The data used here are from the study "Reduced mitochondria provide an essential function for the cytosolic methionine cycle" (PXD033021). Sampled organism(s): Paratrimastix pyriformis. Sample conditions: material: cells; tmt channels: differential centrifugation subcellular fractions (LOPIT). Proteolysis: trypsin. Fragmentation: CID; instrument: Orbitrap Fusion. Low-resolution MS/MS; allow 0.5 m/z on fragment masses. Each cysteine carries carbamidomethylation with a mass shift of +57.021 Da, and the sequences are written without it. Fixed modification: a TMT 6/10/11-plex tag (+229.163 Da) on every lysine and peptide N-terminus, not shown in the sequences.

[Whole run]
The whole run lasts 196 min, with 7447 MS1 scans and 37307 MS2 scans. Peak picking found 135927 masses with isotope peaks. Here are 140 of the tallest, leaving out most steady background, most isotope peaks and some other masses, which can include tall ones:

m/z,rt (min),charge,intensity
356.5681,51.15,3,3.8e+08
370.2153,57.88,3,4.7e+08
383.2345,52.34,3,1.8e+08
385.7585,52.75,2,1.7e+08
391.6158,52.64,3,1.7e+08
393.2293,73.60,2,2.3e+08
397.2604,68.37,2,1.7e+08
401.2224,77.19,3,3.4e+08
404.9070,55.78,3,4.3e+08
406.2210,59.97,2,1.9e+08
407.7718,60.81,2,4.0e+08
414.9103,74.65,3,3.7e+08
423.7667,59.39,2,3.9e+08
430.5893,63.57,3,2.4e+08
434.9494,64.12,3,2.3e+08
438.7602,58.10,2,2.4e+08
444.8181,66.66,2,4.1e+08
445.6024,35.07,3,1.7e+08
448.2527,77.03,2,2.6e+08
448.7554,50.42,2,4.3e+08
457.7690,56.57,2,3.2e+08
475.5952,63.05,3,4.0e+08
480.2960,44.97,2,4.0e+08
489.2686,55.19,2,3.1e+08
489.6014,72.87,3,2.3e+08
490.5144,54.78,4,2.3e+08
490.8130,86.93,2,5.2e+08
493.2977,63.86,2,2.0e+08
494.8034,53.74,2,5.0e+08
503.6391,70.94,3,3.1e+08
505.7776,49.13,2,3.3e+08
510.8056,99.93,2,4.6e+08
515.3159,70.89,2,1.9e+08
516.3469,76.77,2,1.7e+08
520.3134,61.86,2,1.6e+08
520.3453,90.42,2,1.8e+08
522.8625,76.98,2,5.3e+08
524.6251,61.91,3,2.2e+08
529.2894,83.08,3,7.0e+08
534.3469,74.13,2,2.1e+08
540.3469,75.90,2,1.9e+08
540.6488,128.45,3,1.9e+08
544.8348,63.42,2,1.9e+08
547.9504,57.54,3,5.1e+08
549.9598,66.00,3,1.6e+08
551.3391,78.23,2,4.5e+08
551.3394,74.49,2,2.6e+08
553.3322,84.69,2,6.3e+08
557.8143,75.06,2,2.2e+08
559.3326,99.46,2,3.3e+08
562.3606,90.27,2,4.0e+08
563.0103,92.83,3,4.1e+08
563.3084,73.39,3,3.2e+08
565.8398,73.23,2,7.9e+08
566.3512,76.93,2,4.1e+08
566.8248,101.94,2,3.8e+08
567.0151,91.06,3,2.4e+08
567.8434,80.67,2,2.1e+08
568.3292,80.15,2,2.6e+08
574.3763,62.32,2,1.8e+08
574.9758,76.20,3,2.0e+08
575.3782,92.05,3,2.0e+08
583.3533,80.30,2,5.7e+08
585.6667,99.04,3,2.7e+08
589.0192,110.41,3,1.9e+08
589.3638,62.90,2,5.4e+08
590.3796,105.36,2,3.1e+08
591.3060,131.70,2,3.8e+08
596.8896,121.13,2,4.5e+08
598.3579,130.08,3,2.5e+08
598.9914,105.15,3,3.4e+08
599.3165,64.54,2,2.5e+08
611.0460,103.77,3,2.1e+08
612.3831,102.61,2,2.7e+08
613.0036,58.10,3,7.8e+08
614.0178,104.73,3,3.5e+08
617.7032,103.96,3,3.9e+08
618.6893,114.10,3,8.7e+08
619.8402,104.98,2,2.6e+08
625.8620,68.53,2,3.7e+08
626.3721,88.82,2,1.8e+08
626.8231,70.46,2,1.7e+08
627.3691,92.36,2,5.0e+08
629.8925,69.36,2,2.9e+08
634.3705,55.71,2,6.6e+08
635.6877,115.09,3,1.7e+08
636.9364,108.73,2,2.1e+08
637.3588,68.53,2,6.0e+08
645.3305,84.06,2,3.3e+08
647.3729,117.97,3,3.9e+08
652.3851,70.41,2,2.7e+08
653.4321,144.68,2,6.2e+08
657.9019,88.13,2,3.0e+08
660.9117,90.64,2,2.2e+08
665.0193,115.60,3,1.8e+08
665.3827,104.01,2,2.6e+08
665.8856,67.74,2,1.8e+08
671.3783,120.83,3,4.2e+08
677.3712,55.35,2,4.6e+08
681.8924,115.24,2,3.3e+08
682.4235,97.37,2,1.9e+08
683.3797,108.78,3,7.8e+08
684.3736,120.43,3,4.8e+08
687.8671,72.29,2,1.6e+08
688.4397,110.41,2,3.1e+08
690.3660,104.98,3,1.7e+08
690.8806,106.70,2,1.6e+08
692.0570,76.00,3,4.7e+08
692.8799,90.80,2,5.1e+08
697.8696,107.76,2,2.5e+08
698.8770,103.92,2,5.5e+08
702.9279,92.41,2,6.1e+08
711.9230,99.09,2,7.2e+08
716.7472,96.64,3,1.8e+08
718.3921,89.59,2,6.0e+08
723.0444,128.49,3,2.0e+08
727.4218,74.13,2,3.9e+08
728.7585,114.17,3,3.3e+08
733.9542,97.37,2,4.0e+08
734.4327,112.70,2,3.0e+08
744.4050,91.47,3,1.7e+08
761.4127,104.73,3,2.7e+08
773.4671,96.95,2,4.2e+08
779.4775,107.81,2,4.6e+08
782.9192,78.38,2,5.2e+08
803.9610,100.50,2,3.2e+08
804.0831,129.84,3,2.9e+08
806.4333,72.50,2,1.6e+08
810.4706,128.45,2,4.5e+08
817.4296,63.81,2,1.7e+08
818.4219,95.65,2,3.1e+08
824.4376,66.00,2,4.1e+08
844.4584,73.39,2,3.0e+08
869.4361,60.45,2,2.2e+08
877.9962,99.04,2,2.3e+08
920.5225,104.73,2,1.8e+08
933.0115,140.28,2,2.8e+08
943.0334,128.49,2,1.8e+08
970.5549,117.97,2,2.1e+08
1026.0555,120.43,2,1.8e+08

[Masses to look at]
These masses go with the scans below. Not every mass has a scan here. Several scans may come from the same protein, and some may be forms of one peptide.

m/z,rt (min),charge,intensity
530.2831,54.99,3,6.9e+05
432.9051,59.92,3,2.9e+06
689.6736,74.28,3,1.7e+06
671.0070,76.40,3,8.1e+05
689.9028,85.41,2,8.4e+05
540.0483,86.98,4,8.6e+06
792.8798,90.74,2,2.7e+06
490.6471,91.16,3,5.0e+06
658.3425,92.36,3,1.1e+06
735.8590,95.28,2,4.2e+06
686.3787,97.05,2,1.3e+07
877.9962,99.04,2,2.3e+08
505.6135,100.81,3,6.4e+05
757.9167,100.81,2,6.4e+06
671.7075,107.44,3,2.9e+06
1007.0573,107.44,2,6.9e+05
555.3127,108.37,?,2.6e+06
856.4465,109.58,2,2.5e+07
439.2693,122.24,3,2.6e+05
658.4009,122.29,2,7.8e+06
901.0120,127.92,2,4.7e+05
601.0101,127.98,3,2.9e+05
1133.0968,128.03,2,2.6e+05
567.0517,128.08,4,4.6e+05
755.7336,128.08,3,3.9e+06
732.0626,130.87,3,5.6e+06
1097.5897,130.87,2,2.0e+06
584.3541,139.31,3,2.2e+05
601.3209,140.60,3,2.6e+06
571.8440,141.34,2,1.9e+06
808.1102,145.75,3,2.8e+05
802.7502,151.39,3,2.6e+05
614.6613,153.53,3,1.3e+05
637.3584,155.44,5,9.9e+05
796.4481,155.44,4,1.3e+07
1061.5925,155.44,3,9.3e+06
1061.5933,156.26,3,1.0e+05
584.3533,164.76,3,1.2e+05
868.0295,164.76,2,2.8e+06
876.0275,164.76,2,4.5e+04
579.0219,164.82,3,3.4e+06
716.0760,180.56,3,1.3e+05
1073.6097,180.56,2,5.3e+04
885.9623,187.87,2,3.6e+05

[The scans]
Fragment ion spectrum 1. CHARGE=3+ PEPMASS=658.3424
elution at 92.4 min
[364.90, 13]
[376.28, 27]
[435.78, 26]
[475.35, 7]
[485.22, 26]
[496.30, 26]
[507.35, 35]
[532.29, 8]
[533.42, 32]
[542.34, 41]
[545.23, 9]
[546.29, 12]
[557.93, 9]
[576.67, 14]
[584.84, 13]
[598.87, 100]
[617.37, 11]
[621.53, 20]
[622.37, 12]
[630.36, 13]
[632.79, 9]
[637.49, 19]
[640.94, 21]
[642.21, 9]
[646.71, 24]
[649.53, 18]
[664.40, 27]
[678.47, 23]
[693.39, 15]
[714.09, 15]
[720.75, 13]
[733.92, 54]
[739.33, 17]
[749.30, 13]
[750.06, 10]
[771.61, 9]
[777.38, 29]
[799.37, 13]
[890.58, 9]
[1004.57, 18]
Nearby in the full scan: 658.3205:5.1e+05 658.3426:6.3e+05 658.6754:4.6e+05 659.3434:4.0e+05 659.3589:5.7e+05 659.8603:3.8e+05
Explained peaks: {"y5+": 533.42, "y6+": 664.40, "y7+": 777.38, "y8+": 890.58, "y9+": 1004.57, "y13++": 739.33, "b2+": 496.30, "b5++": 435.78, "b6++": 485.22, "b7++": 542.34, "b8++": 598.87, "b11++": 749.30}
Peptide call: EHPYNVNLIMGSVDR
Confidence: 0.99
From: Proteasome subunit beta (PAPYR_10881, A0ABQ8UAQ3)

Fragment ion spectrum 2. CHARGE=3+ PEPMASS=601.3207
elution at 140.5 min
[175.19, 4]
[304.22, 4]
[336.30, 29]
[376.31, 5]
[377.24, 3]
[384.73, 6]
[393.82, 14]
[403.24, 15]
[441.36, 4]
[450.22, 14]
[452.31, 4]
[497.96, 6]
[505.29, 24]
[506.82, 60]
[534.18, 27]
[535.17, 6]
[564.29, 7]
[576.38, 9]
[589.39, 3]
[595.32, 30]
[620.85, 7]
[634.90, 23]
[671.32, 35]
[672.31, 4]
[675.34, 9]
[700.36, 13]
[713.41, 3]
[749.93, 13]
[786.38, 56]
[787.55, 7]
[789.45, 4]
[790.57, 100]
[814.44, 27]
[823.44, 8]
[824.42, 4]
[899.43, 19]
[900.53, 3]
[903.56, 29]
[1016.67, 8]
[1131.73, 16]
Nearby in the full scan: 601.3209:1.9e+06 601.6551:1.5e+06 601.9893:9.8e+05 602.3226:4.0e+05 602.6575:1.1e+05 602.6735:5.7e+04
Explained peaks: {"y1+": 175.19, "y2+": 304.22, "y3+": 403.24, "y4+": 534.18, "y5+": 671.32, "y5++": 336.30, "y6+": 786.38, "y6++": 393.82, "y7+": 899.43, "y7++": 450.22, "y8++": 506.82, "y9++": 564.29, "y13++": 713.41, "b3+": 505.29, "b5+": 675.34, "b6+": 790.57, "b7+": 903.56, "b8+": 1016.67, "b9+": 1131.73, "b10++": 634.90, "b11++": 700.36, "b12++": 749.93, "b13++": 814.44, "y7-H2O++": 441.36, "y8-H2O++": 497.96, "a4+": 576.38, "p-H2O+++": 595.32, "y4+ isotope": 535.17, "y5+ isotope": 672.31, "y6+ isotope": 787.55, "y7+ isotope": 900.53}
Peptide call: FAGVADLLN(+0.98)HMVER
Confidence: 0.99
From: ornithine carbamoyltransferase (PAPYR_676, M4QW99)

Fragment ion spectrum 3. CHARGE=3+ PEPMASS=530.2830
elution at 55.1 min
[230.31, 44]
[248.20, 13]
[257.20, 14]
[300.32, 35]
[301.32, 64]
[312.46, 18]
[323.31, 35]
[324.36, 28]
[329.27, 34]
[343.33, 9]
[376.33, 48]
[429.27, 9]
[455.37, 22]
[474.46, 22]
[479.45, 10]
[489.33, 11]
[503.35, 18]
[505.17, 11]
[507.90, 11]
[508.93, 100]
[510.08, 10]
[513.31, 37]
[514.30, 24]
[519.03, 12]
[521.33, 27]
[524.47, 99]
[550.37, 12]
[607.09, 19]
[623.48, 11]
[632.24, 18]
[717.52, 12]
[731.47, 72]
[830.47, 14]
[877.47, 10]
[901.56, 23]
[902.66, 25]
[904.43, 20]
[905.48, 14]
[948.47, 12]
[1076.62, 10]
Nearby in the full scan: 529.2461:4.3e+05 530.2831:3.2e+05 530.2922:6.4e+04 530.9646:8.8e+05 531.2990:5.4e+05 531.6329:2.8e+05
Explained peaks: {"y1+": 376.33, "y2+": 513.31, "y2++": 257.20, "y6++": 479.45, "b2+": 503.35, "b3+": 632.24, "b5+": 877.47, "b6+": 948.47, "b7+": 1076.62, "y3-H2O+": 623.48, "p-H2O+++": 524.47}
Peptide call: CLEMNAQHK
Confidence: 0.99
From: ornithine carbamoyltransferase (PAPYR_676, M4QW99)

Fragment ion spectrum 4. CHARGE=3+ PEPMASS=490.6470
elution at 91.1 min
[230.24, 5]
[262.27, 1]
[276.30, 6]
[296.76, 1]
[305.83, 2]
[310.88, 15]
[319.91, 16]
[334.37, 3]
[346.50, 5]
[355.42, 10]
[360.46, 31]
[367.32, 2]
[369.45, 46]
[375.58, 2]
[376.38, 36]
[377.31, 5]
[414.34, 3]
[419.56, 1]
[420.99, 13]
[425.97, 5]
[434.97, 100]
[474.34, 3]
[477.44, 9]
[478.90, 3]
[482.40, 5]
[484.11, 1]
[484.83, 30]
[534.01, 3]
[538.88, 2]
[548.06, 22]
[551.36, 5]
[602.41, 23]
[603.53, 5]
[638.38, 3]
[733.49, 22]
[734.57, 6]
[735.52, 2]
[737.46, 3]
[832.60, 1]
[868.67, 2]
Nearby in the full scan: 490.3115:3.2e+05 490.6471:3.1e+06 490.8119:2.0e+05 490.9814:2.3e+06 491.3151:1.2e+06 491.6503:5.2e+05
Explained peaks: {"y1+": 376.38, "y3+": 602.41, "y4+": 733.49, "y4++": 367.32, "y5+": 832.60, "b2+": 414.34, "b3+": 551.36, "b3++": 276.30, "b4+": 638.38, "b4++": 319.91, "b5+": 737.46, "b5++": 369.45, "b6++": 434.97, "b8++": 548.06, "b4-H2O++": 310.88, "b5-H2O++": 360.46, "b7-H2O++": 482.40, "b8-H2O++": 538.88, "p-H2O+++": 484.83, "y1+ isotope": 377.31, "y3+ isotope": 603.53, "y4+ isotope": 734.57}
Peptide call: IAHSVMLLK
Confidence: 0.99
From: Proteasome subunit beta (PAPYR_10881, A0ABQ8UAQ3)

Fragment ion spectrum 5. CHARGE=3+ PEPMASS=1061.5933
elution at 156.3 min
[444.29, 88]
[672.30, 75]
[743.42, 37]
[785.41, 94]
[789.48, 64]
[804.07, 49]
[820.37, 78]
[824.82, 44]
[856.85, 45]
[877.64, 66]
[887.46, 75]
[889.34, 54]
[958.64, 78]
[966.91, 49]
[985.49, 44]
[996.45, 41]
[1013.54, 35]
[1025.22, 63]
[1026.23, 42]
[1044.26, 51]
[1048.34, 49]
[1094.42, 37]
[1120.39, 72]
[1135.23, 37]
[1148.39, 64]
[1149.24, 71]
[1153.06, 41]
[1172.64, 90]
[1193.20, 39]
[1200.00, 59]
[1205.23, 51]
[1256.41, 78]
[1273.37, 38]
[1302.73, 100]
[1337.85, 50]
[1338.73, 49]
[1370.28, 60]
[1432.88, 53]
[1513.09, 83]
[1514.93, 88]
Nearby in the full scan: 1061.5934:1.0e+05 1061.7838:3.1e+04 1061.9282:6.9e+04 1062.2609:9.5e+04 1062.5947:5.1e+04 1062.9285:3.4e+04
Explained peaks: {"y6+": 887.46, "y17++": 1200.00, "y18++": 1256.41, "y20++": 1370.28, "b2+": 444.29, "b4+": 672.30, "b5+": 785.41}
Peptide call: VDEVLGPFNELYFSVKPDEGIK
Confidence: 0.60
Other contenders: something unlisted, 0.40
From: H/ACA ribonucleoprotein complex subunit (PAPYR_1175, A0ABQ8USB6), if the peptide is right

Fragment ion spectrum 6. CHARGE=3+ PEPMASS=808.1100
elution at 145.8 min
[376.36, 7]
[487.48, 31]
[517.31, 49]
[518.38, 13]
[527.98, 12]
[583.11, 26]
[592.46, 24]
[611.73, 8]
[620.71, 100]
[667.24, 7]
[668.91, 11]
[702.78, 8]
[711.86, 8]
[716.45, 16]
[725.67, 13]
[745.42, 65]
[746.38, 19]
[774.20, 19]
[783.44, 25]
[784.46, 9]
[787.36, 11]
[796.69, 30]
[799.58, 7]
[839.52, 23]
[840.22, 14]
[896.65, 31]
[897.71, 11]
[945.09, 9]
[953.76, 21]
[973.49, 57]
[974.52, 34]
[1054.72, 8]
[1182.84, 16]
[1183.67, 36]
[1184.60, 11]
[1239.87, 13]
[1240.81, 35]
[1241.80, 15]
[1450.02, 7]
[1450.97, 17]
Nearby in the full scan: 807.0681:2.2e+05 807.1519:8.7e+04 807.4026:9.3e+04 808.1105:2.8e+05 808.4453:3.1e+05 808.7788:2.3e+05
Explained peaks: {"y5+": 517.31, "y7+": 745.42, "y9+": 973.49, "y9++": 487.48, "y11+": 1183.67, "y12+": 1240.81, "b7+": 783.44, "b8+": 896.65, "b10+": 1054.72, "b10++": 527.98, "b11+": 1182.84, "b12+": 1239.87, "b13++": 668.91, "b14+": 1450.02, "b14++": 725.67, "b15++": 774.20, "b16++": 839.52, "b11-H2O++": 583.11, "b14-H2O++": 716.45, "b12++ or y12++": 620.71, "b9+ or b18++": 953.76, "y5+ isotope": 518.38, "y7+ isotope": 746.38, "b7+ isotope": 784.46, "b8+ isotope": 897.71, "y9+ isotope": 974.52, "y11+ isotope": 1184.60, "y12+ isotope": 1241.80}
Peptide call: LGAAAGLLGTQGPLPMPMPSASR
Confidence: 0.90
From: SH3 domain-containing protein (PAPYR_3065, A0ABQ8UNQ7)

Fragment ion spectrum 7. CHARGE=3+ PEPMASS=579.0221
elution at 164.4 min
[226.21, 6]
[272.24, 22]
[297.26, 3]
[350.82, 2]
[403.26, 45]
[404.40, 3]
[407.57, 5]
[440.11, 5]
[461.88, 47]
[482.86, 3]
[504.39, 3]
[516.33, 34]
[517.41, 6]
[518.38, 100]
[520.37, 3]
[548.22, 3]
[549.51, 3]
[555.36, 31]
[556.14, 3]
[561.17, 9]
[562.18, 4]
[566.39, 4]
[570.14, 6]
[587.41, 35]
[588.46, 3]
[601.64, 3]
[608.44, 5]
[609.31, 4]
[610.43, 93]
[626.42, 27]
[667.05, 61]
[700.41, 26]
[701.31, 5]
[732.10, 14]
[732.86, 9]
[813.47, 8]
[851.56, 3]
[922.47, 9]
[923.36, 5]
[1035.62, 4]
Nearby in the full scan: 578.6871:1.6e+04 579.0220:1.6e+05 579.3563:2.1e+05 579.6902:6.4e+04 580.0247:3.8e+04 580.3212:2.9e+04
Explained peaks: {"y2+": 272.24, "y3+": 403.26, "y4+": 516.33, "y5+": 587.41, "y6+": 700.41, "y6++": 350.82, "y7+": 813.47, "y10++": 555.36, "b4+": 626.42, "b6+": 851.56, "b7+": 922.47, "b7++": 461.88, "b8+": 1035.62, "b8++": 518.38, "b10++": 610.43, "b11++": 667.05, "b4-H2O+": 608.44, "y3+ isotope": 404.40, "y4+ isotope": 517.41, "y5+ isotope": 588.46, "y6+ isotope": 701.31, "b7+ isotope": 923.36}
Peptide call: PLSVPQAIIALMPR
Confidence: 0.99
From: ornithine carbamoyltransferase (PAPYR_676, M4QW99)

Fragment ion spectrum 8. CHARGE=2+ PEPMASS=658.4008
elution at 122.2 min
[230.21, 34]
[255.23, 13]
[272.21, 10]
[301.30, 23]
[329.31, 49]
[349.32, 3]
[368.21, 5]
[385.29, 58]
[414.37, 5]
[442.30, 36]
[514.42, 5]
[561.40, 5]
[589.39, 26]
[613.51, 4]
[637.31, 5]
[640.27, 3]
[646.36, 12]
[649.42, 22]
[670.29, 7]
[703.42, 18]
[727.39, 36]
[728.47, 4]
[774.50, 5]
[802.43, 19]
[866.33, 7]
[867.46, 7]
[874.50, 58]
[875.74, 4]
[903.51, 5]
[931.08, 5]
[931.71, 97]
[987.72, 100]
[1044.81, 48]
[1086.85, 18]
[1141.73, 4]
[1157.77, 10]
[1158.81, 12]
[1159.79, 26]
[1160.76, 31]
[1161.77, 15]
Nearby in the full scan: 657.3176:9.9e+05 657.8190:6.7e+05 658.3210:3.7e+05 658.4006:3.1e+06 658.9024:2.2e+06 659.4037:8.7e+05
Explained peaks: {"y2+": 272.21, "y3+": 385.29, "y4+": 514.42, "y5+": 613.51, "y6+": 670.29, "y7+": 727.39, "y8+": 874.50, "y9+": 987.72, "b1+": 329.31, "b2+": 442.30, "b3+": 589.39, "b4+": 646.36, "b5+": 703.42, "b6+": 802.43, "b7+": 931.71, "b8+": 1044.81, "b9+": 1141.73, "y2-NH3+": 255.23, "y3-NH3+": 368.21, "a1+": 301.30, "a2+": 414.37, "a3+": 561.40, "a6+": 774.50, "a7+": 903.51, "p-H2O++": 649.42, "y7+ isotope": 728.47}
Peptide call: VLFGGVELPR
Confidence: 0.99
From: Delta-1-pyrroline-5-carboxylate dehydrogenase 12A1 (PAPYR_7217, A0ABQ8UDH5)

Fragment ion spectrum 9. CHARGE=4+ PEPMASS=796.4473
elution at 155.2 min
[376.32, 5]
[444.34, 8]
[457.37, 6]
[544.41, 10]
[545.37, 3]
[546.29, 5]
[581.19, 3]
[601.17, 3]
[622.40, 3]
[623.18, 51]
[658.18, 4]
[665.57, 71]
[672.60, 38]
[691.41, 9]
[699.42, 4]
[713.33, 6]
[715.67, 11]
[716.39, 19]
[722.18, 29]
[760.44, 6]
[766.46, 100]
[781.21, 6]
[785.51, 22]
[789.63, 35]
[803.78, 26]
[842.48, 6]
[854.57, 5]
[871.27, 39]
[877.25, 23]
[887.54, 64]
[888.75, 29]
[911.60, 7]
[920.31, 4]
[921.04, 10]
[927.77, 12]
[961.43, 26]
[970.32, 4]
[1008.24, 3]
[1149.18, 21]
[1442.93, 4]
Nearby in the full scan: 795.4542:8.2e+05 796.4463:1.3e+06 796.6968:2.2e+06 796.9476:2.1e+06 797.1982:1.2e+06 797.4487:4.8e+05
Explained peaks: {"y1+": 376.32, "y3+": 546.29, "y6+": 887.54, "y7++": 623.18, "y9++": 716.39, "y10++": 789.63, "y11++": 871.27, "y11+++": 581.19, "y12++": 927.77, "y16+++": 781.21, "b2+": 444.34, "b5+": 785.51, "b6+": 842.48, "b10++": 665.57, "b11+": 1442.93, "b11++": 722.18, "b12++": 803.78, "b13++": 877.25, "b15++": 970.32, "y8++ or b4+": 672.60, "b15-H2O++ or b15-NH3++": 961.43}
Peptide call: VDEVLGPFNELYFSVKPDEGIK
Confidence: 0.99
From: H/ACA ribonucleoprotein complex subunit (PAPYR_1175, A0ABQ8USB6)

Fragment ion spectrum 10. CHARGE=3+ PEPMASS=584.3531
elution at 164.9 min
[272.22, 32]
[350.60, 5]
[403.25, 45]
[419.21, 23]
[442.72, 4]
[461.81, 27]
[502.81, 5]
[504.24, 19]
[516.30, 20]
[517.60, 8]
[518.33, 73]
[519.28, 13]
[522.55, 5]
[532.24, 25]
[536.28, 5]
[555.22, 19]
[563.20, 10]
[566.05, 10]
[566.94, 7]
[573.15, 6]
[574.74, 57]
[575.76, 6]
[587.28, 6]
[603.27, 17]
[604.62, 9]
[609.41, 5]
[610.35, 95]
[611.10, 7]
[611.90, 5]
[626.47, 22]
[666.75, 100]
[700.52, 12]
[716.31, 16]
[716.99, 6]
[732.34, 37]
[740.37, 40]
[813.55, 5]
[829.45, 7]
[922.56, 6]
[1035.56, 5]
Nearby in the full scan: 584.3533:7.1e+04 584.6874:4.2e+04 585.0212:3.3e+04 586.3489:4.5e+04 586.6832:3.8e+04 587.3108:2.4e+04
Relative to scan 7, the neutral mass is about 15.99 Da heavier. Shared peaks include that scan's b4+, b7+, b7++, b8+, b8++, b10++, b11++ and y2+. Moved by the same mass: that scan's y3+ to 419.21, y4+ to 532.24, y5+ to 603.27, y6+ to 716.31, y7+ to 829.45.
Explained peaks: {"y2+": 272.22, "y3+": 419.21, "y4+": 532.24, "y5+": 603.27, "y6+": 716.31, "y7+": 829.45, "y10++": 563.20, "b4+": 626.47, "b7+": 922.56, "b7++": 461.81, "b8+": 1035.56, "b8++": 518.33, "b9++": 574.74, "b10++": 610.35, "b11++": 666.75, "b12++": 740.37, "b9-H2O++": 566.05}
Peptide call: PLSVPQAIIALM(+15.99)PR
Confidence: 0.99
From: ornithine carbamoyltransferase (PAPYR_676, M4QW99)

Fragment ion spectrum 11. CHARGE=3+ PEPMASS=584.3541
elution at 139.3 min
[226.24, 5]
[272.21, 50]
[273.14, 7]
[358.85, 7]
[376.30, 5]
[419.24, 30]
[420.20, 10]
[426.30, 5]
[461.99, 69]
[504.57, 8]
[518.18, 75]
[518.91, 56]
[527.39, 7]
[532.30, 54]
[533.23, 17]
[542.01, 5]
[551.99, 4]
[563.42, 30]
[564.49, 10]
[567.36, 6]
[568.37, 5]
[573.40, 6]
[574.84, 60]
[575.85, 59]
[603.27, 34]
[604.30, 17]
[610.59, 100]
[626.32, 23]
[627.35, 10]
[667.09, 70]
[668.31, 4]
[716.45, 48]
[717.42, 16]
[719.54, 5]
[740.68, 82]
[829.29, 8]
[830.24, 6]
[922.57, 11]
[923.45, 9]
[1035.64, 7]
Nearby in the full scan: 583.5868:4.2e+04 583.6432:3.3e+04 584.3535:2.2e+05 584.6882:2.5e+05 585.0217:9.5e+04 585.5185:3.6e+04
Same precursor as scan 10, but 26 min earlier. Shared peaks include that scan's b11++, b12++, y2+, y3+, y4+, y5+, y6+ and y10++.
Explained peaks: {"y2+": 272.21, "y3+": 419.24, "y4+": 532.30, "y5+": 603.27, "y6+": 716.45, "y6++": 358.85, "y10++": 563.42, "b3+": 527.39, "b4+": 626.32, "b6++": 426.30, "b7+": 922.57, "b7++": 461.99, "b8+": 1035.64, "b8++": 518.18, "b9++": 574.84, "b10++": 610.59, "b11++": 667.09, "b12++": 740.68, "y3+ isotope": 420.20, "y4+ isotope": 533.23, "y5+ isotope": 604.30, "b4+ isotope": 627.35, "y6+ isotope": 717.42}
Peptide call: PLSVPQAIIALM(+15.99)PR
Confidence: 0.99
From: ornithine carbamoyltransferase (PAPYR_676, M4QW99)

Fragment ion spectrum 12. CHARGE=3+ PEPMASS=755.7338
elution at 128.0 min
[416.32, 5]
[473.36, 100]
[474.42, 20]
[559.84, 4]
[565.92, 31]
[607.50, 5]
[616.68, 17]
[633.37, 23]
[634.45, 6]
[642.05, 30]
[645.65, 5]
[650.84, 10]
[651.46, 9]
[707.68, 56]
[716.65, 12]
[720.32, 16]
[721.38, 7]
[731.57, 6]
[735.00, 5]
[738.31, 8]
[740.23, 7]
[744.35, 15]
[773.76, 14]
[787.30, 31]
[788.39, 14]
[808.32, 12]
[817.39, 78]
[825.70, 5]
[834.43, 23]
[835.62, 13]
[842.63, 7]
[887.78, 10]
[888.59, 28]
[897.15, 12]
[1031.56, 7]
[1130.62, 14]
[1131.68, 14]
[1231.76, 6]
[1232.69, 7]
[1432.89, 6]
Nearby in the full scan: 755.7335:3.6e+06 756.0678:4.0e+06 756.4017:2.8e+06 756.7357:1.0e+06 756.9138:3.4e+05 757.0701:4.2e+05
Explained peaks: {"y2+": 473.36, "y3+": 633.37, "y4+": 720.32, "y5+": 834.43, "y11++": 740.23, "b2+": 416.32, "b5+": 787.30, "b7+": 1031.56, "b8+": 1130.62, "b8++": 565.92, "b9+": 1231.76, "b9++": 616.68, "b11++": 716.65, "b12++": 773.76, "b14++": 897.15, "b9-H2O++": 607.50, "b10-H2O++": 650.84, "b11-H2O++": 707.68, "b13++ or y5-NH3+": 817.39, "y2+ isotope": 474.42, "y3+ isotope": 634.45, "y4+ isotope": 721.38, "b5+ isotope": 788.39, "y5+ isotope": 835.62}
Peptide call: ADELEPFVTSLNSCPK
Confidence: 0.99
From: Delta-1-pyrroline-5-carboxylate dehydrogenase 12A1 (PAPYR_7217, A0ABQ8UDH5)

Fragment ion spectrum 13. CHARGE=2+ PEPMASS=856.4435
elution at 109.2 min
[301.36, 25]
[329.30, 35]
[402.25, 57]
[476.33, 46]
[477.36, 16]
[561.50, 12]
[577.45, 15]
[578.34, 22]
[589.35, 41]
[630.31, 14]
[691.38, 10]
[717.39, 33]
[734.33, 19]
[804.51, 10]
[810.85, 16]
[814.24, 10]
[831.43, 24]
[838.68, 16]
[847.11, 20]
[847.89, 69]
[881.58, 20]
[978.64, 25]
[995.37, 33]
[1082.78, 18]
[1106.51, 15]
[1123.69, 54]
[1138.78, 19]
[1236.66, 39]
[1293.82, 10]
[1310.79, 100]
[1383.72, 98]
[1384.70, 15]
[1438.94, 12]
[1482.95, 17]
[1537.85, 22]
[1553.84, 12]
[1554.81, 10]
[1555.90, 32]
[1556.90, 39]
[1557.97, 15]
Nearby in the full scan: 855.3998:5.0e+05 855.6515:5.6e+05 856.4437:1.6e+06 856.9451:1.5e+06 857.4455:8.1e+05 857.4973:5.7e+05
Explained peaks: {"y3+": 402.25, "y6+": 734.33, "y7+": 881.58, "y8+": 995.37, "y9+": 1123.69, "y10+": 1236.66, "y11+": 1383.72, "b1+": 329.30, "b2+": 476.33, "b3+": 589.35, "b4+": 717.39, "b5+": 831.43, "b6+": 978.64, "b7+": 1138.78, "b9+": 1310.79, "b10+": 1438.94, "b11+": 1537.85, "y9-NH3+": 1106.51, "b9-NH3+": 1293.82, "a1+": 301.36, "a3+": 561.50, "p-H2O++": 847.89, "b2+ isotope": 477.36, "y11+ isotope": 1384.70}
Peptide call: VFLQNFCGDQVR
Confidence: 0.99
From: Delta-1-pyrroline-5-carboxylate dehydrogenase 12A1 (PAPYR_7217, A0ABQ8UDH5)

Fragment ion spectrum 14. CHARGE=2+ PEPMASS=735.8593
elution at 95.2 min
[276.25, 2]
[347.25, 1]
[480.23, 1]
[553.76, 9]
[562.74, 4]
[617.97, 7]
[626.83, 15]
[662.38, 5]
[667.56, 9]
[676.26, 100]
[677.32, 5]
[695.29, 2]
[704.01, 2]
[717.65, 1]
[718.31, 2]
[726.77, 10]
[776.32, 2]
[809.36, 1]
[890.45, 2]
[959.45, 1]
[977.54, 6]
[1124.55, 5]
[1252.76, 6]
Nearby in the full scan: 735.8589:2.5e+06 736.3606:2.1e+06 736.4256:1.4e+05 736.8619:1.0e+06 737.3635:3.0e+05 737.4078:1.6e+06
Explained peaks: {"y3+": 347.25, "y8+": 809.36, "b4+": 662.38, "b5+": 776.32, "b7+": 890.45, "b8+": 977.54, "b9+": 1124.55, "b10+": 1252.76, "b8-H2O+": 959.45, "p-H2O++": 726.77}
Peptide call: MATENGGSFQVT
Confidence: 0.99
From: ornithine carbamoyltransferase (PAPYR_676, M4QW99)

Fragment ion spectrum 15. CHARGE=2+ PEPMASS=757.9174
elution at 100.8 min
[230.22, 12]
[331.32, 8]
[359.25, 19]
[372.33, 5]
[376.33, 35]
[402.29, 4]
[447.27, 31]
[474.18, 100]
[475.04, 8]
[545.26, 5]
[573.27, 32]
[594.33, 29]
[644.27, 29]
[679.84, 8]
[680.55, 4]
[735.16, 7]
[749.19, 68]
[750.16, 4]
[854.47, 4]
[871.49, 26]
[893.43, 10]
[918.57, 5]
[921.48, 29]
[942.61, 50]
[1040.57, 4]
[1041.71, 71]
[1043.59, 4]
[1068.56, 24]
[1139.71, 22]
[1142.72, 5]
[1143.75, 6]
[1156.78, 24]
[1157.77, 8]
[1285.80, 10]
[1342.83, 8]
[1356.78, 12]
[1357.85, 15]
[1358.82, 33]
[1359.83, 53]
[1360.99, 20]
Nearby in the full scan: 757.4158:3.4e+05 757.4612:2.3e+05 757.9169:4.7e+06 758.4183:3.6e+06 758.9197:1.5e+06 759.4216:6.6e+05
Explained peaks: {"y1+": 376.33, "y2+": 447.27, "y3+": 594.33, "y5+": 871.49, "y6+": 942.61, "y7+": 1041.71, "y8+": 1156.78, "b1+": 359.25, "b2+": 474.18, "b3+": 573.27, "b4+": 644.27, "b6+": 921.48, "b7+": 1068.56, "y5-NH3+": 854.47, "a1+": 331.32, "a3+": 545.26, "a6+": 893.43, "a7+": 1040.57, "b8+ or y8-NH3+": 1139.71, "p-H2O++": 749.19, "b2+ isotope": 475.04, "y8+ isotope": 1157.77}
Peptide call: EDVANYFAK
Confidence: 0.99
From: Delta-1-pyrroline-5-carboxylate dehydrogenase 12A1 (PAPYR_7217, A0ABQ8UDH5)

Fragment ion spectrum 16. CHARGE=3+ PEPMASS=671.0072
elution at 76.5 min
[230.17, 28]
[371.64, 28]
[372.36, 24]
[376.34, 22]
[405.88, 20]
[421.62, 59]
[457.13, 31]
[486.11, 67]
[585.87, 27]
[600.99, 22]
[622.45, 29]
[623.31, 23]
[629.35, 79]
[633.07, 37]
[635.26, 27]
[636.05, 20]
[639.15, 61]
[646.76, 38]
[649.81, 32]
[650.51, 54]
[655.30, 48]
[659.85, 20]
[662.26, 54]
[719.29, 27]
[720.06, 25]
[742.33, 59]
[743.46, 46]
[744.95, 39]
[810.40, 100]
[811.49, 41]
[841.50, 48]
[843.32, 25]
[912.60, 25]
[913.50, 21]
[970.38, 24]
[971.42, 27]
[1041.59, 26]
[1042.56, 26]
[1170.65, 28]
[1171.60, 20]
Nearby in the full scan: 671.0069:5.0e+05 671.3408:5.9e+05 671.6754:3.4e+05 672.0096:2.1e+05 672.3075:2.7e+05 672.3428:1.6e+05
Explained peaks: {"y6+": 810.40, "y6++": 405.88, "y7+": 970.38, "y7++": 486.11, "y9+": 1170.65, "y9++": 585.87, "y10++": 635.26, "b2+": 372.36, "b4+": 629.35, "b5+": 742.33, "b6+": 841.50, "b7+": 912.60, "b7++": 457.13, "b8+": 1041.59, "b10++": 649.81, "y6+ isotope": 811.49, "y9+ isotope": 1171.60}
Peptide call: AAEQLVAECPLQCHR
Confidence: 0.99
From: Transcription factor (PAPYR_792, A0ABQ8UYX6)

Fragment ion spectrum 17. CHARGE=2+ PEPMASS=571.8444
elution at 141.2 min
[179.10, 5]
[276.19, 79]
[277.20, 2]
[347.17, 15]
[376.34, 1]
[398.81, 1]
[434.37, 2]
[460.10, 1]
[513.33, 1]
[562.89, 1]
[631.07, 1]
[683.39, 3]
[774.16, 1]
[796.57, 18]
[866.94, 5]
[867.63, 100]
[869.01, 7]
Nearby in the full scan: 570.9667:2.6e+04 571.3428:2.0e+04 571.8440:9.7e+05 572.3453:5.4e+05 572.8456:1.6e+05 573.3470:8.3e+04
Explained peaks: {"y1+": 179.10, "y2+": 276.19, "y3+": 347.17, "b6+": 796.57, "b7+": 867.63}
Peptide call: LVAGLIAPC
Confidence: 0.99
From: Vacuolar protein sorting 26 (Vps26) (PAPYR_9105, A0ABQ8U997)

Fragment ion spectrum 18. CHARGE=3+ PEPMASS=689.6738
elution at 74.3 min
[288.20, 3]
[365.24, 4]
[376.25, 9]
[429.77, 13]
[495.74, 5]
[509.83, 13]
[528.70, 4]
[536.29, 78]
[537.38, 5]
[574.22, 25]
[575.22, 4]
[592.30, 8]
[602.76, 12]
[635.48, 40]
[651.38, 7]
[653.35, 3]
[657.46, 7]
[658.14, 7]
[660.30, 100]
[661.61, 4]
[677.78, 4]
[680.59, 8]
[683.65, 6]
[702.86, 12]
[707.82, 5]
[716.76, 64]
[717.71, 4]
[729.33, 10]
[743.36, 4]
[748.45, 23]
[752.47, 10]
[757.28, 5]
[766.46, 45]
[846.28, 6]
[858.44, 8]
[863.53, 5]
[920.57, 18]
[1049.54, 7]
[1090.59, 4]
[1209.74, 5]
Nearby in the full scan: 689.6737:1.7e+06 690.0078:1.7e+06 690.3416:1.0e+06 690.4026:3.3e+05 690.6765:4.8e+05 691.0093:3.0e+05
Explained peaks: {"y1+": 376.25, "y2+": 536.29, "y3+": 635.48, "y4+": 748.45, "y5+": 863.53, "y6+": 920.57, "y7+": 1049.54, "b4+": 592.30, "b5++": 365.24, "b6+": 858.44, "b6++": 429.77, "b7++": 509.83, "b9++": 602.76, "b10++": 660.30, "b11++": 716.76, "b12++": 766.46, "b10-H2O++": 651.38, "b11-H2O++": 707.82, "b8++ or b4-H2O+": 574.22, "b5+ or y10-H2O++": 729.33, "y2+ isotope": 537.38}
Peptide call: GAFSHECEGDLVCK
Confidence: 0.99
From: H/ACA ribonucleoprotein complex subunit (PAPYR_1175, A0ABQ8USB6)

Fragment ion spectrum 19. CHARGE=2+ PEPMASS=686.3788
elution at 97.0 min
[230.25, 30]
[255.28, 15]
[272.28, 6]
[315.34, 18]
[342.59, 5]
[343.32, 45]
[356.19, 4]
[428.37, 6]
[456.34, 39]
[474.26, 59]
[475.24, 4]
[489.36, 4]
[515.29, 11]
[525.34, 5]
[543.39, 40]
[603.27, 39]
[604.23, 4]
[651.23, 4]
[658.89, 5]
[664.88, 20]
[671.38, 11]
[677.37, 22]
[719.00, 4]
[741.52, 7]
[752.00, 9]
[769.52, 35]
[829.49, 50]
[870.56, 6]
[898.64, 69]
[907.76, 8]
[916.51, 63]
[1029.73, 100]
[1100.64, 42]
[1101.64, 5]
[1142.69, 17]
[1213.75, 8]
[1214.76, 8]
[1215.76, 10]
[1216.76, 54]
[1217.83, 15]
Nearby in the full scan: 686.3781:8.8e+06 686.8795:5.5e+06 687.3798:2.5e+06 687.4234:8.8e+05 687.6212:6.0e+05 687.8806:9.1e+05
Explained peaks: {"y2+": 272.28, "y4+": 474.26, "y5+": 603.27, "y7+": 829.49, "y8+": 916.51, "b2+": 456.34, "b3+": 543.39, "b5+": 769.52, "b6+": 898.64, "b8+": 1100.64, "y2-NH3+": 255.28, "b3-H2O+": 525.34, "a1+": 315.34, "a2+": 428.37, "a5+": 741.52, "a6+": 870.56, "y3+ or b1+": 343.32, "y9++ or a3+": 515.29, "y9+ or b7+": 1029.73, "p-H2O++": 677.37, "y4+ isotope": 475.24, "y5+ isotope": 604.23, "b8+ isotope": 1101.64}
Peptide call: LLSPEEMAPR
Confidence: 0.99
From: Proteasome subunit beta (PAPYR_10881, A0ABQ8UAQ3)

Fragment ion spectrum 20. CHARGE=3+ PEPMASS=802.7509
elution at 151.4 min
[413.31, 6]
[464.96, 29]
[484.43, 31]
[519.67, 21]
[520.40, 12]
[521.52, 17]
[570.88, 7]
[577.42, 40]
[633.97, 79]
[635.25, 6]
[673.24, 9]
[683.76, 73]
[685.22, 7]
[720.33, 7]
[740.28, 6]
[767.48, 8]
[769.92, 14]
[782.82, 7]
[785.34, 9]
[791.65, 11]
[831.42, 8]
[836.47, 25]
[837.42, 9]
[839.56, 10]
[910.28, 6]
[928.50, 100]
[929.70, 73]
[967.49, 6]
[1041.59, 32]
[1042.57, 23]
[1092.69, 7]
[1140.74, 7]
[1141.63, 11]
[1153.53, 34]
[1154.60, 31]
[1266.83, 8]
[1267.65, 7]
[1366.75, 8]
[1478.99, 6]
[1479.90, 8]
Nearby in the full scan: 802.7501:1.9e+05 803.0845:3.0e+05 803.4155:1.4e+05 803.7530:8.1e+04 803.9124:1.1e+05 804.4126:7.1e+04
Explained peaks: no assignments
Peptide call: no reliable match

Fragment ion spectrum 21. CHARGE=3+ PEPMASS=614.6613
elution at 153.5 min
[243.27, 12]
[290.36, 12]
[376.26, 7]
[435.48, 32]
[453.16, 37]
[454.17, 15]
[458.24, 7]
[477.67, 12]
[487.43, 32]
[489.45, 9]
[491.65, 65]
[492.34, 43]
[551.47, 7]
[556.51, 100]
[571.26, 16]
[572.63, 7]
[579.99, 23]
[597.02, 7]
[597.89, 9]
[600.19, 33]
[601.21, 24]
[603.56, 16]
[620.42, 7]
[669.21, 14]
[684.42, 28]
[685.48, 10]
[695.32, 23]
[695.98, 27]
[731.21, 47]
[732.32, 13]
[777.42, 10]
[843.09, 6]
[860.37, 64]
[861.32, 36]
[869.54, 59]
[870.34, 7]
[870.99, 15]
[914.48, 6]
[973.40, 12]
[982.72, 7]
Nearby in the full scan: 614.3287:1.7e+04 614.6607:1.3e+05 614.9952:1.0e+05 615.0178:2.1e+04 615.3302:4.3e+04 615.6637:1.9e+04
Explained peaks: {"y3+": 453.16, "y4+": 600.19, "y5+": 731.21, "y6+": 860.37, "y7+": 973.40, "y7++": 487.43, "y8++": 551.47, "y9++": 579.99, "b2+": 458.24, "b4+": 684.42, "b6+": 869.54, "b6++": 435.48, "b7+": 982.72, "b7++": 491.65, "b8++": 556.51, "b10++": 695.32, "y3+ isotope": 454.17, "b4+ isotope": 685.48, "y5+ isotope": 732.32, "y6+ isotope": 861.32, "b6+ isotope": 870.34}
Peptide call: VELLGQIEMFYDR
Confidence: 0.99
From: Vacuolar protein sorting 26 (Vps26) (PAPYR_9105, A0ABQ8U997)

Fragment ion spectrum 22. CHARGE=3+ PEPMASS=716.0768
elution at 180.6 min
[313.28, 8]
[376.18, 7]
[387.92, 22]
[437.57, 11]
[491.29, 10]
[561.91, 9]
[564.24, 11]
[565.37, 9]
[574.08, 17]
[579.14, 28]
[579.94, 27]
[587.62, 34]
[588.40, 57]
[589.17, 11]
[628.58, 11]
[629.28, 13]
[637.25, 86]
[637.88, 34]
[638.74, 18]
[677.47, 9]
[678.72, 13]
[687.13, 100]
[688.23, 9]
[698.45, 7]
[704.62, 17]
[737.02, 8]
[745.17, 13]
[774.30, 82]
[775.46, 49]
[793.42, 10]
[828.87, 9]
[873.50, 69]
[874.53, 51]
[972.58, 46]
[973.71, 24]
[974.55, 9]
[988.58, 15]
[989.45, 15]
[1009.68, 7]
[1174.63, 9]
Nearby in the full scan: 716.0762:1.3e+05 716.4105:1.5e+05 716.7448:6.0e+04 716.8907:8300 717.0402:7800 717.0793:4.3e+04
Explained peaks: {"y4+": 564.24, "y5+": 677.47, "y6+": 774.30, "y6++": 387.92, "y7+": 873.50, "y8+": 972.58, "b7+": 988.58, "b8+": 1174.63, "b8++": 587.62, "b10++": 687.13, "b9-H2O++ or y10-NH3++": 628.58, "b9++ or y10++": 637.25, "y6+ isotope": 775.46, "y8+ isotope": 973.71}
Peptide call: TLSTLENWVVPIFELR
Confidence: 0.99
From: Uncharacterized protein (PAPYR_3174, A0ABQ8UQI3)

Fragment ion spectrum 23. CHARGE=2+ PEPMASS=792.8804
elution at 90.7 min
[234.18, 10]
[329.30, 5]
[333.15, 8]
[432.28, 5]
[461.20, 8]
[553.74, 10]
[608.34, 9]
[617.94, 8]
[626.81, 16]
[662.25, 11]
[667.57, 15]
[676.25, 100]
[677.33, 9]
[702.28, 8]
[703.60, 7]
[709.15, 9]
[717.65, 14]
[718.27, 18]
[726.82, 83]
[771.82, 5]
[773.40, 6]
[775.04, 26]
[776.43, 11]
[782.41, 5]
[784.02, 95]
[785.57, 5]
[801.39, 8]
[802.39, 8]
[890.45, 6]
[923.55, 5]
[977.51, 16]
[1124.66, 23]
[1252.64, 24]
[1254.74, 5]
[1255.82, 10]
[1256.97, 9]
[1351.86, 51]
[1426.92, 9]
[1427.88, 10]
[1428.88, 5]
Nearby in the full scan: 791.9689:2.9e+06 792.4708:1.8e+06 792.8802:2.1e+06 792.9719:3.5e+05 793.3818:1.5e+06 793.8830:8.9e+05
Relative to scan 14, the neutral mass is about 114.04 Da heavier. Shared peaks include scan 14's b4+, b5+, b7+, b8+, b9+ and b10+. Shifted by that mass: scan 14's y3+ to 461.20 (y4+ here), y8+ to 923.55 (y9+ here).
Explained peaks: {"y2+": 234.18, "y3+": 333.15, "y4+": 461.20, "y5+": 608.34, "y9+": 923.55, "b2+": 432.28, "b4+": 662.25, "b5+": 776.43, "b7+": 890.45, "b8+": 977.51, "b9+": 1124.66, "b10+": 1252.64, "b11+": 1351.86, "p-H2O++": 784.02}
Peptide call: MATENGGSFQVTN
Confidence: 0.99
From: ornithine carbamoyltransferase (PAPYR_676, M4QW99)

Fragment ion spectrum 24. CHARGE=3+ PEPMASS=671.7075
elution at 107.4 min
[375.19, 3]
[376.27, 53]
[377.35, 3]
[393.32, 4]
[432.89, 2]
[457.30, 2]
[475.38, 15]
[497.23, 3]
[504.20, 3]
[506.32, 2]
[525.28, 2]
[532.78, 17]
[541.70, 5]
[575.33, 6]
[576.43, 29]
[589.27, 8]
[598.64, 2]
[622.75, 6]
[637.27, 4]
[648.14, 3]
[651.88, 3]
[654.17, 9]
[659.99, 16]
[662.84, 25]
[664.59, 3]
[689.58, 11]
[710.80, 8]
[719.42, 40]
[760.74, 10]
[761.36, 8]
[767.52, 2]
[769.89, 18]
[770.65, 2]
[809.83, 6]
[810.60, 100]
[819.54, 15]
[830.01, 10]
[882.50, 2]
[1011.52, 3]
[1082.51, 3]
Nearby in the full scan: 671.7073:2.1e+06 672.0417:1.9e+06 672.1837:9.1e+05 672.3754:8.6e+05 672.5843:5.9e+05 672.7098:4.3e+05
Explained peaks: {"y1+": 376.27, "y2+": 475.38, "y3+": 576.43, "y4+": 689.58, "b1+": 393.32, "b6+": 882.50, "b7+": 1011.52, "b7++": 506.32, "b8+": 1082.51, "b10++": 662.84, "b11++": 719.42, "b12++": 769.89, "b13++": 819.54, "b7-H2O++": 497.23, "b8-H2O++": 532.78, "b13-H2O++": 810.60, "y1+ isotope": 377.35}
Peptide call: YPFSGTEANQLTVK
Confidence: 0.99
From: SH3 domain-containing protein (PAPYR_3065, A0ABQ8UNQ7)

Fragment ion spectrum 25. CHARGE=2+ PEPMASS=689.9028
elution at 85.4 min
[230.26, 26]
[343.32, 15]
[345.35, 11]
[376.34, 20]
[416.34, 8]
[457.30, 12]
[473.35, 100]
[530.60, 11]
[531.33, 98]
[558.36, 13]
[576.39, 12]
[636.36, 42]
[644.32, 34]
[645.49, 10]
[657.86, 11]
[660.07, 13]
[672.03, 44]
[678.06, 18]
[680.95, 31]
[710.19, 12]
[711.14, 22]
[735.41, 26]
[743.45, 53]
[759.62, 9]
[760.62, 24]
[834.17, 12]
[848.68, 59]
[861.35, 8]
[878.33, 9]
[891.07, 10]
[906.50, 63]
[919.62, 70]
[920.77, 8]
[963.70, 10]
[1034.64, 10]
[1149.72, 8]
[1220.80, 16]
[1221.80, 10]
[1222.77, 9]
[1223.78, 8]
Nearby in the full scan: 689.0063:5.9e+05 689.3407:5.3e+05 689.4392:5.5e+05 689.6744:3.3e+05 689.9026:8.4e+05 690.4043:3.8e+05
Explained peaks: {"y1+": 376.34, "y2+": 473.35, "y3+": 636.36, "y4+": 735.41, "y5+": 848.68, "y6+": 963.70, "y7+": 1034.64, "b1+": 345.35, "b2+": 416.34, "b3+": 531.33, "b4+": 644.32, "b5+": 743.45, "b6+": 906.50, "p-H2O++": 680.95, "b4+ isotope": 645.49}
Peptide call: DADIVYPK
Confidence: 0.99
From: ornithine carbamoyltransferase (PAPYR_676, M4QW99)

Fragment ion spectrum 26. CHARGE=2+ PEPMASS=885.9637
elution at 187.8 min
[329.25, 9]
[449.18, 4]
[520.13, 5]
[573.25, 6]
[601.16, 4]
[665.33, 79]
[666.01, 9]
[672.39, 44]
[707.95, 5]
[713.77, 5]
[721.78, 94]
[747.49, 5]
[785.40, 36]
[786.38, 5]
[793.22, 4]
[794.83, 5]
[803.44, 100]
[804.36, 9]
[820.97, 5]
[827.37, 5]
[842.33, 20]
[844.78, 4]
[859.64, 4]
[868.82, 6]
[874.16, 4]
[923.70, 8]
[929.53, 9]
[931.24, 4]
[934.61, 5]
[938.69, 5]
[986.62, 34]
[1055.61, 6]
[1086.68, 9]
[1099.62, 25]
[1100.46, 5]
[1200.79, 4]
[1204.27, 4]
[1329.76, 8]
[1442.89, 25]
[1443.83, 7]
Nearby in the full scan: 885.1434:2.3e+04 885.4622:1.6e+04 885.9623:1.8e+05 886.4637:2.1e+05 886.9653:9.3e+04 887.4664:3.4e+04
Explained peaks: {"y7+": 929.53, "y8+": 986.62, "y9+": 1099.62, "b3+": 573.25, "b4+": 672.39, "b5+": 785.40, "b6+": 842.33, "b8+": 1086.68, "b9+": 1200.79, "b10+": 1329.76, "y2+ or b1+": 329.25, "b11+ or y12+": 1442.89, "b5+ isotope": 786.38, "y9+ isotope": 1100.46}
Peptide call: VDEVLGPFNELYF
Confidence: 0.95
From: H/ACA ribonucleoprotein complex subunit (PAPYR_1175, A0ABQ8USB6)

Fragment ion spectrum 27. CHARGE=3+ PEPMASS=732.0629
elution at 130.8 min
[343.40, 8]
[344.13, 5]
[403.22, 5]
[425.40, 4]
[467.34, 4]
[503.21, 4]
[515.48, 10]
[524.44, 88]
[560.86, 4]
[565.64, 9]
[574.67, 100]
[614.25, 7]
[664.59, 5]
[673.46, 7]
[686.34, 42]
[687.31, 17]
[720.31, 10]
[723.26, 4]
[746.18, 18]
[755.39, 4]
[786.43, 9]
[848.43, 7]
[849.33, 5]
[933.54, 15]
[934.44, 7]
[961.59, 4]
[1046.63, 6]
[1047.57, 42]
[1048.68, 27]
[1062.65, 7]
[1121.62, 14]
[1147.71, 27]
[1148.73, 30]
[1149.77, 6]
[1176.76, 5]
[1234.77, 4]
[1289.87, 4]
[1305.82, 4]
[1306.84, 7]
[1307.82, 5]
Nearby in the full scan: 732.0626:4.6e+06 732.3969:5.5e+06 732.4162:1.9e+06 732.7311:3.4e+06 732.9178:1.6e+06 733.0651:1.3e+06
Explained peaks: {"y3+": 403.22, "y6+": 686.34, "y7++": 425.40, "y9+": 1047.57, "y9++": 524.44, "y10+": 1148.73, "b1+": 343.40, "b7+": 933.54, "b8+": 1046.63, "b9+": 1147.71, "b11++": 673.46, "y9-H2O++": 515.48, "b11-H2O++": 664.59, "b12-H2O++": 746.18, "b9-H2O++ or y10-H2O++": 565.64, "b9++ or y10++": 574.67, "y6+ isotope": 687.31, "b7+ isotope": 934.44, "y9+ isotope": 1048.68, "y10+ isotope": 1149.77}
Peptide call: LFLGGTDLTPTYPSVNNR
Confidence: 0.90
From: Vacuolar protein sorting 26 (Vps26) (PAPYR_9105, A0ABQ8U997)

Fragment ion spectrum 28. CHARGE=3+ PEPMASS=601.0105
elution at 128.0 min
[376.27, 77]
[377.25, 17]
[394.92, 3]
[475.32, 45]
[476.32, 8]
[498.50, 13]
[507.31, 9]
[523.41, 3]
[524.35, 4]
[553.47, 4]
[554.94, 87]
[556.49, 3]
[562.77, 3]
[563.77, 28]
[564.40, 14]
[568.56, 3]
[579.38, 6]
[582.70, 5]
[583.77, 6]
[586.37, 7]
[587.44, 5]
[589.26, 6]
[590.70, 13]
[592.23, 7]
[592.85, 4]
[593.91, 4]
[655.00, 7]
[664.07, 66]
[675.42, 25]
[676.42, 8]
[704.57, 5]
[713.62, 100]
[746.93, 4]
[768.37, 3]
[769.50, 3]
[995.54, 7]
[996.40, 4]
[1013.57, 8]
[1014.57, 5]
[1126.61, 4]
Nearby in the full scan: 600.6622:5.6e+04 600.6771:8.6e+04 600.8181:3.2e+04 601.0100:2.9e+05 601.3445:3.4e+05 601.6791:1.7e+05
Explained peaks: {"y1+": 376.27, "y2+": 475.32, "y4+": 675.42, "y5++": 394.92, "b4+": 768.37, "b7+": 1013.57, "b7++": 507.31, "b8+": 1126.61, "b8++": 563.77, "b10++": 664.07, "b11++": 713.62, "y3-H2O+": 586.37, "b7-H2O+": 995.54, "b7-H2O++": 498.50, "b8-H2O++": 554.94, "y2+ isotope": 476.32, "y4+ isotope": 676.42, "b7-H2O+ isotope": 996.40, "b7+ isotope": 1014.57}
Peptide call: FLDYTGSLAEVK
Confidence: 0.99
From: Proteasome subunit beta (PAPYR_10881, A0ABQ8UAQ3)

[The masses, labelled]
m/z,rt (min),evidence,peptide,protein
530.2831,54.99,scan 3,CLEMNAQHK,ornithine carbamoyltransferase (M4QW99)
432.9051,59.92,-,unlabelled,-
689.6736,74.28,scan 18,GAFSHECEGDLVCK,H/ACA ribonucleoprotein complex subunit (A0ABQ8USB6)
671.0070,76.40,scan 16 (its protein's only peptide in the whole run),AAEQLVAECPLQCHR,Transcription factor (A0ABQ8UYX6) (rests on one peptide)
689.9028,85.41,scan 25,DADIVYPK,ornithine carbamoyltransferase (M4QW99)
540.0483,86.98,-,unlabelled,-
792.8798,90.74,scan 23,MATENGGSFQVTN,ornithine carbamoyltransferase (M4QW99)
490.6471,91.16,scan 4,IAHSVMLLK,Proteasome subunit beta (A0ABQ8UAQ3)
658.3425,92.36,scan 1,EHPYNVNLIMGSVDR,Proteasome subunit beta (A0ABQ8UAQ3)
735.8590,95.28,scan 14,MATENGGSFQVT,ornithine carbamoyltransferase (M4QW99)
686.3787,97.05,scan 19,LLSPEEMAPR,Proteasome subunit beta (A0ABQ8UAQ3)
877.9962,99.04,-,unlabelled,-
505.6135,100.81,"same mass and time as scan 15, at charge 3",EDVANYFAK,Delta-1-pyrroline-5-carboxylate dehydrogenase 12A1 (A0ABQ8UDH5)
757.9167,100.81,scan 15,EDVANYFAK,Delta-1-pyrroline-5-carboxylate dehydrogenase 12A1 (A0ABQ8UDH5)
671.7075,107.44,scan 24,YPFSGTEANQLTVK,SH3 domain-containing protein (A0ABQ8UNQ7)
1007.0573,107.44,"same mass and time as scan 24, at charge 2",YPFSGTEANQLTVK,SH3 domain-containing protein (A0ABQ8UNQ7)
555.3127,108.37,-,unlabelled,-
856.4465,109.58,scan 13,VFLQNFCGDQVR,Delta-1-pyrroline-5-carboxylate dehydrogenase 12A1 (A0ABQ8UDH5)
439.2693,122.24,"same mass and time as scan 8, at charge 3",VLFGGVELPR,Delta-1-pyrroline-5-carboxylate dehydrogenase 12A1 (A0ABQ8UDH5)
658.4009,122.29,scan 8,VLFGGVELPR,Delta-1-pyrroline-5-carboxylate dehydrogenase 12A1 (A0ABQ8UDH5)
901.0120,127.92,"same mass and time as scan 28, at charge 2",FLDYTGSLAEVK,Proteasome subunit beta (A0ABQ8UAQ3)
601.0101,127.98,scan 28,FLDYTGSLAEVK,Proteasome subunit beta (A0ABQ8UAQ3)
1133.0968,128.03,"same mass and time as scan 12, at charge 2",ADELEPFVTSLNSCPK,Delta-1-pyrroline-5-carboxylate dehydrogenase 12A1 (A0ABQ8UDH5)
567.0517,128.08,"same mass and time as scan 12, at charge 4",ADELEPFVTSLNSCPK,Delta-1-pyrroline-5-carboxylate dehydrogenase 12A1 (A0ABQ8UDH5)
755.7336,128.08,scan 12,ADELEPFVTSLNSCPK,Delta-1-pyrroline-5-carboxylate dehydrogenase 12A1 (A0ABQ8UDH5)
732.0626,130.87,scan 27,LFLGGTDLTPTYPSVNNR,Vacuolar protein sorting 26 (Vps26) (A0ABQ8U997)
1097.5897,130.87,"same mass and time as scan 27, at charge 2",LFLGGTDLTPTYPSVNNR,Vacuolar protein sorting 26 (Vps26) (A0ABQ8U997)
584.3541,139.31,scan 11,PLSVPQAIIALM(+15.99)PR,ornithine carbamoyltransferase (M4QW99)
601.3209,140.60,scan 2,FAGVADLLN(+0.98)HMVER,ornithine carbamoyltransferase (M4QW99)
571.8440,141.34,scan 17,LVAGLIAPC,Vacuolar protein sorting 26 (Vps26) (A0ABQ8U997)
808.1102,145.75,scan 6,LGAAAGLLGTQGPLPMPMPSASR,SH3 domain-containing protein (A0ABQ8UNQ7)
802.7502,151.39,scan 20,unlabelled,-
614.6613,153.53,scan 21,VELLGQIEMFYDR,Vacuolar protein sorting 26 (Vps26) (A0ABQ8U997)
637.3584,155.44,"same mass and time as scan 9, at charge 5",VDEVLGPFNELYFSVKPDEGIK,H/ACA ribonucleoprotein complex subunit (A0ABQ8USB6)
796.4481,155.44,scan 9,VDEVLGPFNELYFSVKPDEGIK,H/ACA ribonucleoprotein complex subunit (A0ABQ8USB6)
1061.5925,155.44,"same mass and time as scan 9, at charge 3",VDEVLGPFNELYFSVKPDEGIK,H/ACA ribonucleoprotein complex subunit (A0ABQ8USB6)
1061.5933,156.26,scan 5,VDEVLGPFNELYFSVKPDEGIK (uncertain),"H/ACA ribonucleoprotein complex subunit (A0ABQ8USB6), if the peptide is right"
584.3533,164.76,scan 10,PLSVPQAIIALM(+15.99)PR,ornithine carbamoyltransferase (M4QW99)
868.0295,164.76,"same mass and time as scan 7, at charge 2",PLSVPQAIIALMPR,ornithine carbamoyltransferase (M4QW99)
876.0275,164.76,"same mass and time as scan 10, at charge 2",PLSVPQAIIALM(+15.99)PR,ornithine carbamoyltransferase (M4QW99)
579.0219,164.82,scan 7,PLSVPQAIIALMPR,ornithine carbamoyltransferase (M4QW99)
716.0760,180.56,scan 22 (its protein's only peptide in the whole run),TLSTLENWVVPIFELR,Uncharacterized protein (A0ABQ8UQI3) (rests on one peptide)
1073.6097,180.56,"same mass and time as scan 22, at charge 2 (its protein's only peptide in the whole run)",TLSTLENWVVPIFELR,Uncharacterized protein (A0ABQ8UQI3) (rests on one peptide)
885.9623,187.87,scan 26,VDEVLGPFNELYF,H/ACA ribonucleoprotein complex subunit (A0ABQ8USB6)

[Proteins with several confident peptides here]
- Scans 1, 4, 19 and 28: 4 peptides of Proteasome subunit beta (PAPYR_10881, A0ABQ8UAQ3). These scans cover residues 21-29, 94-108, 115-126 and 188-197 of its 199 residues.
- Scans 2, 3, 7, 10, 11, 14, 23 and 25: 6 peptides of ornithine carbamoyltransferase (PAPYR_676, M4QW99). These scans cover residues 219-232, 258-270, 278-285, 314-322 and 391-404 of its 412 residues.
- Scans 6 and 24: 2 peptides of SH3 domain-containing protein (PAPYR_3065, A0ABQ8UNQ7). These scans cover residues 11-24 and 129-151 of its 380 residues.
- Scans 8, 12, 13 and 15: 4 peptides of Delta-1-pyrroline-5-carboxylate dehydrogenase 12A1 (PAPYR_7217, A0ABQ8UDH5). These scans cover residues 79-94, 124-132, 154-165 and 389-398 of its 547 residues.
- Scans 9, 18 and 26: 3 peptides of H/ACA ribonucleoprotein complex subunit (PAPYR_1175, A0ABQ8USB6). These scans cover residues 47-60 and 84-105 of its 199 residues. Scan 5 may belong here too.
- Scans 17, 21 and 27: 3 peptides of Vacuolar protein sorting 26 (Vps26) (PAPYR_9105, A0ABQ8U997). These scans cover residues 8-16, 71-83 and 252-269 of its 301 residues.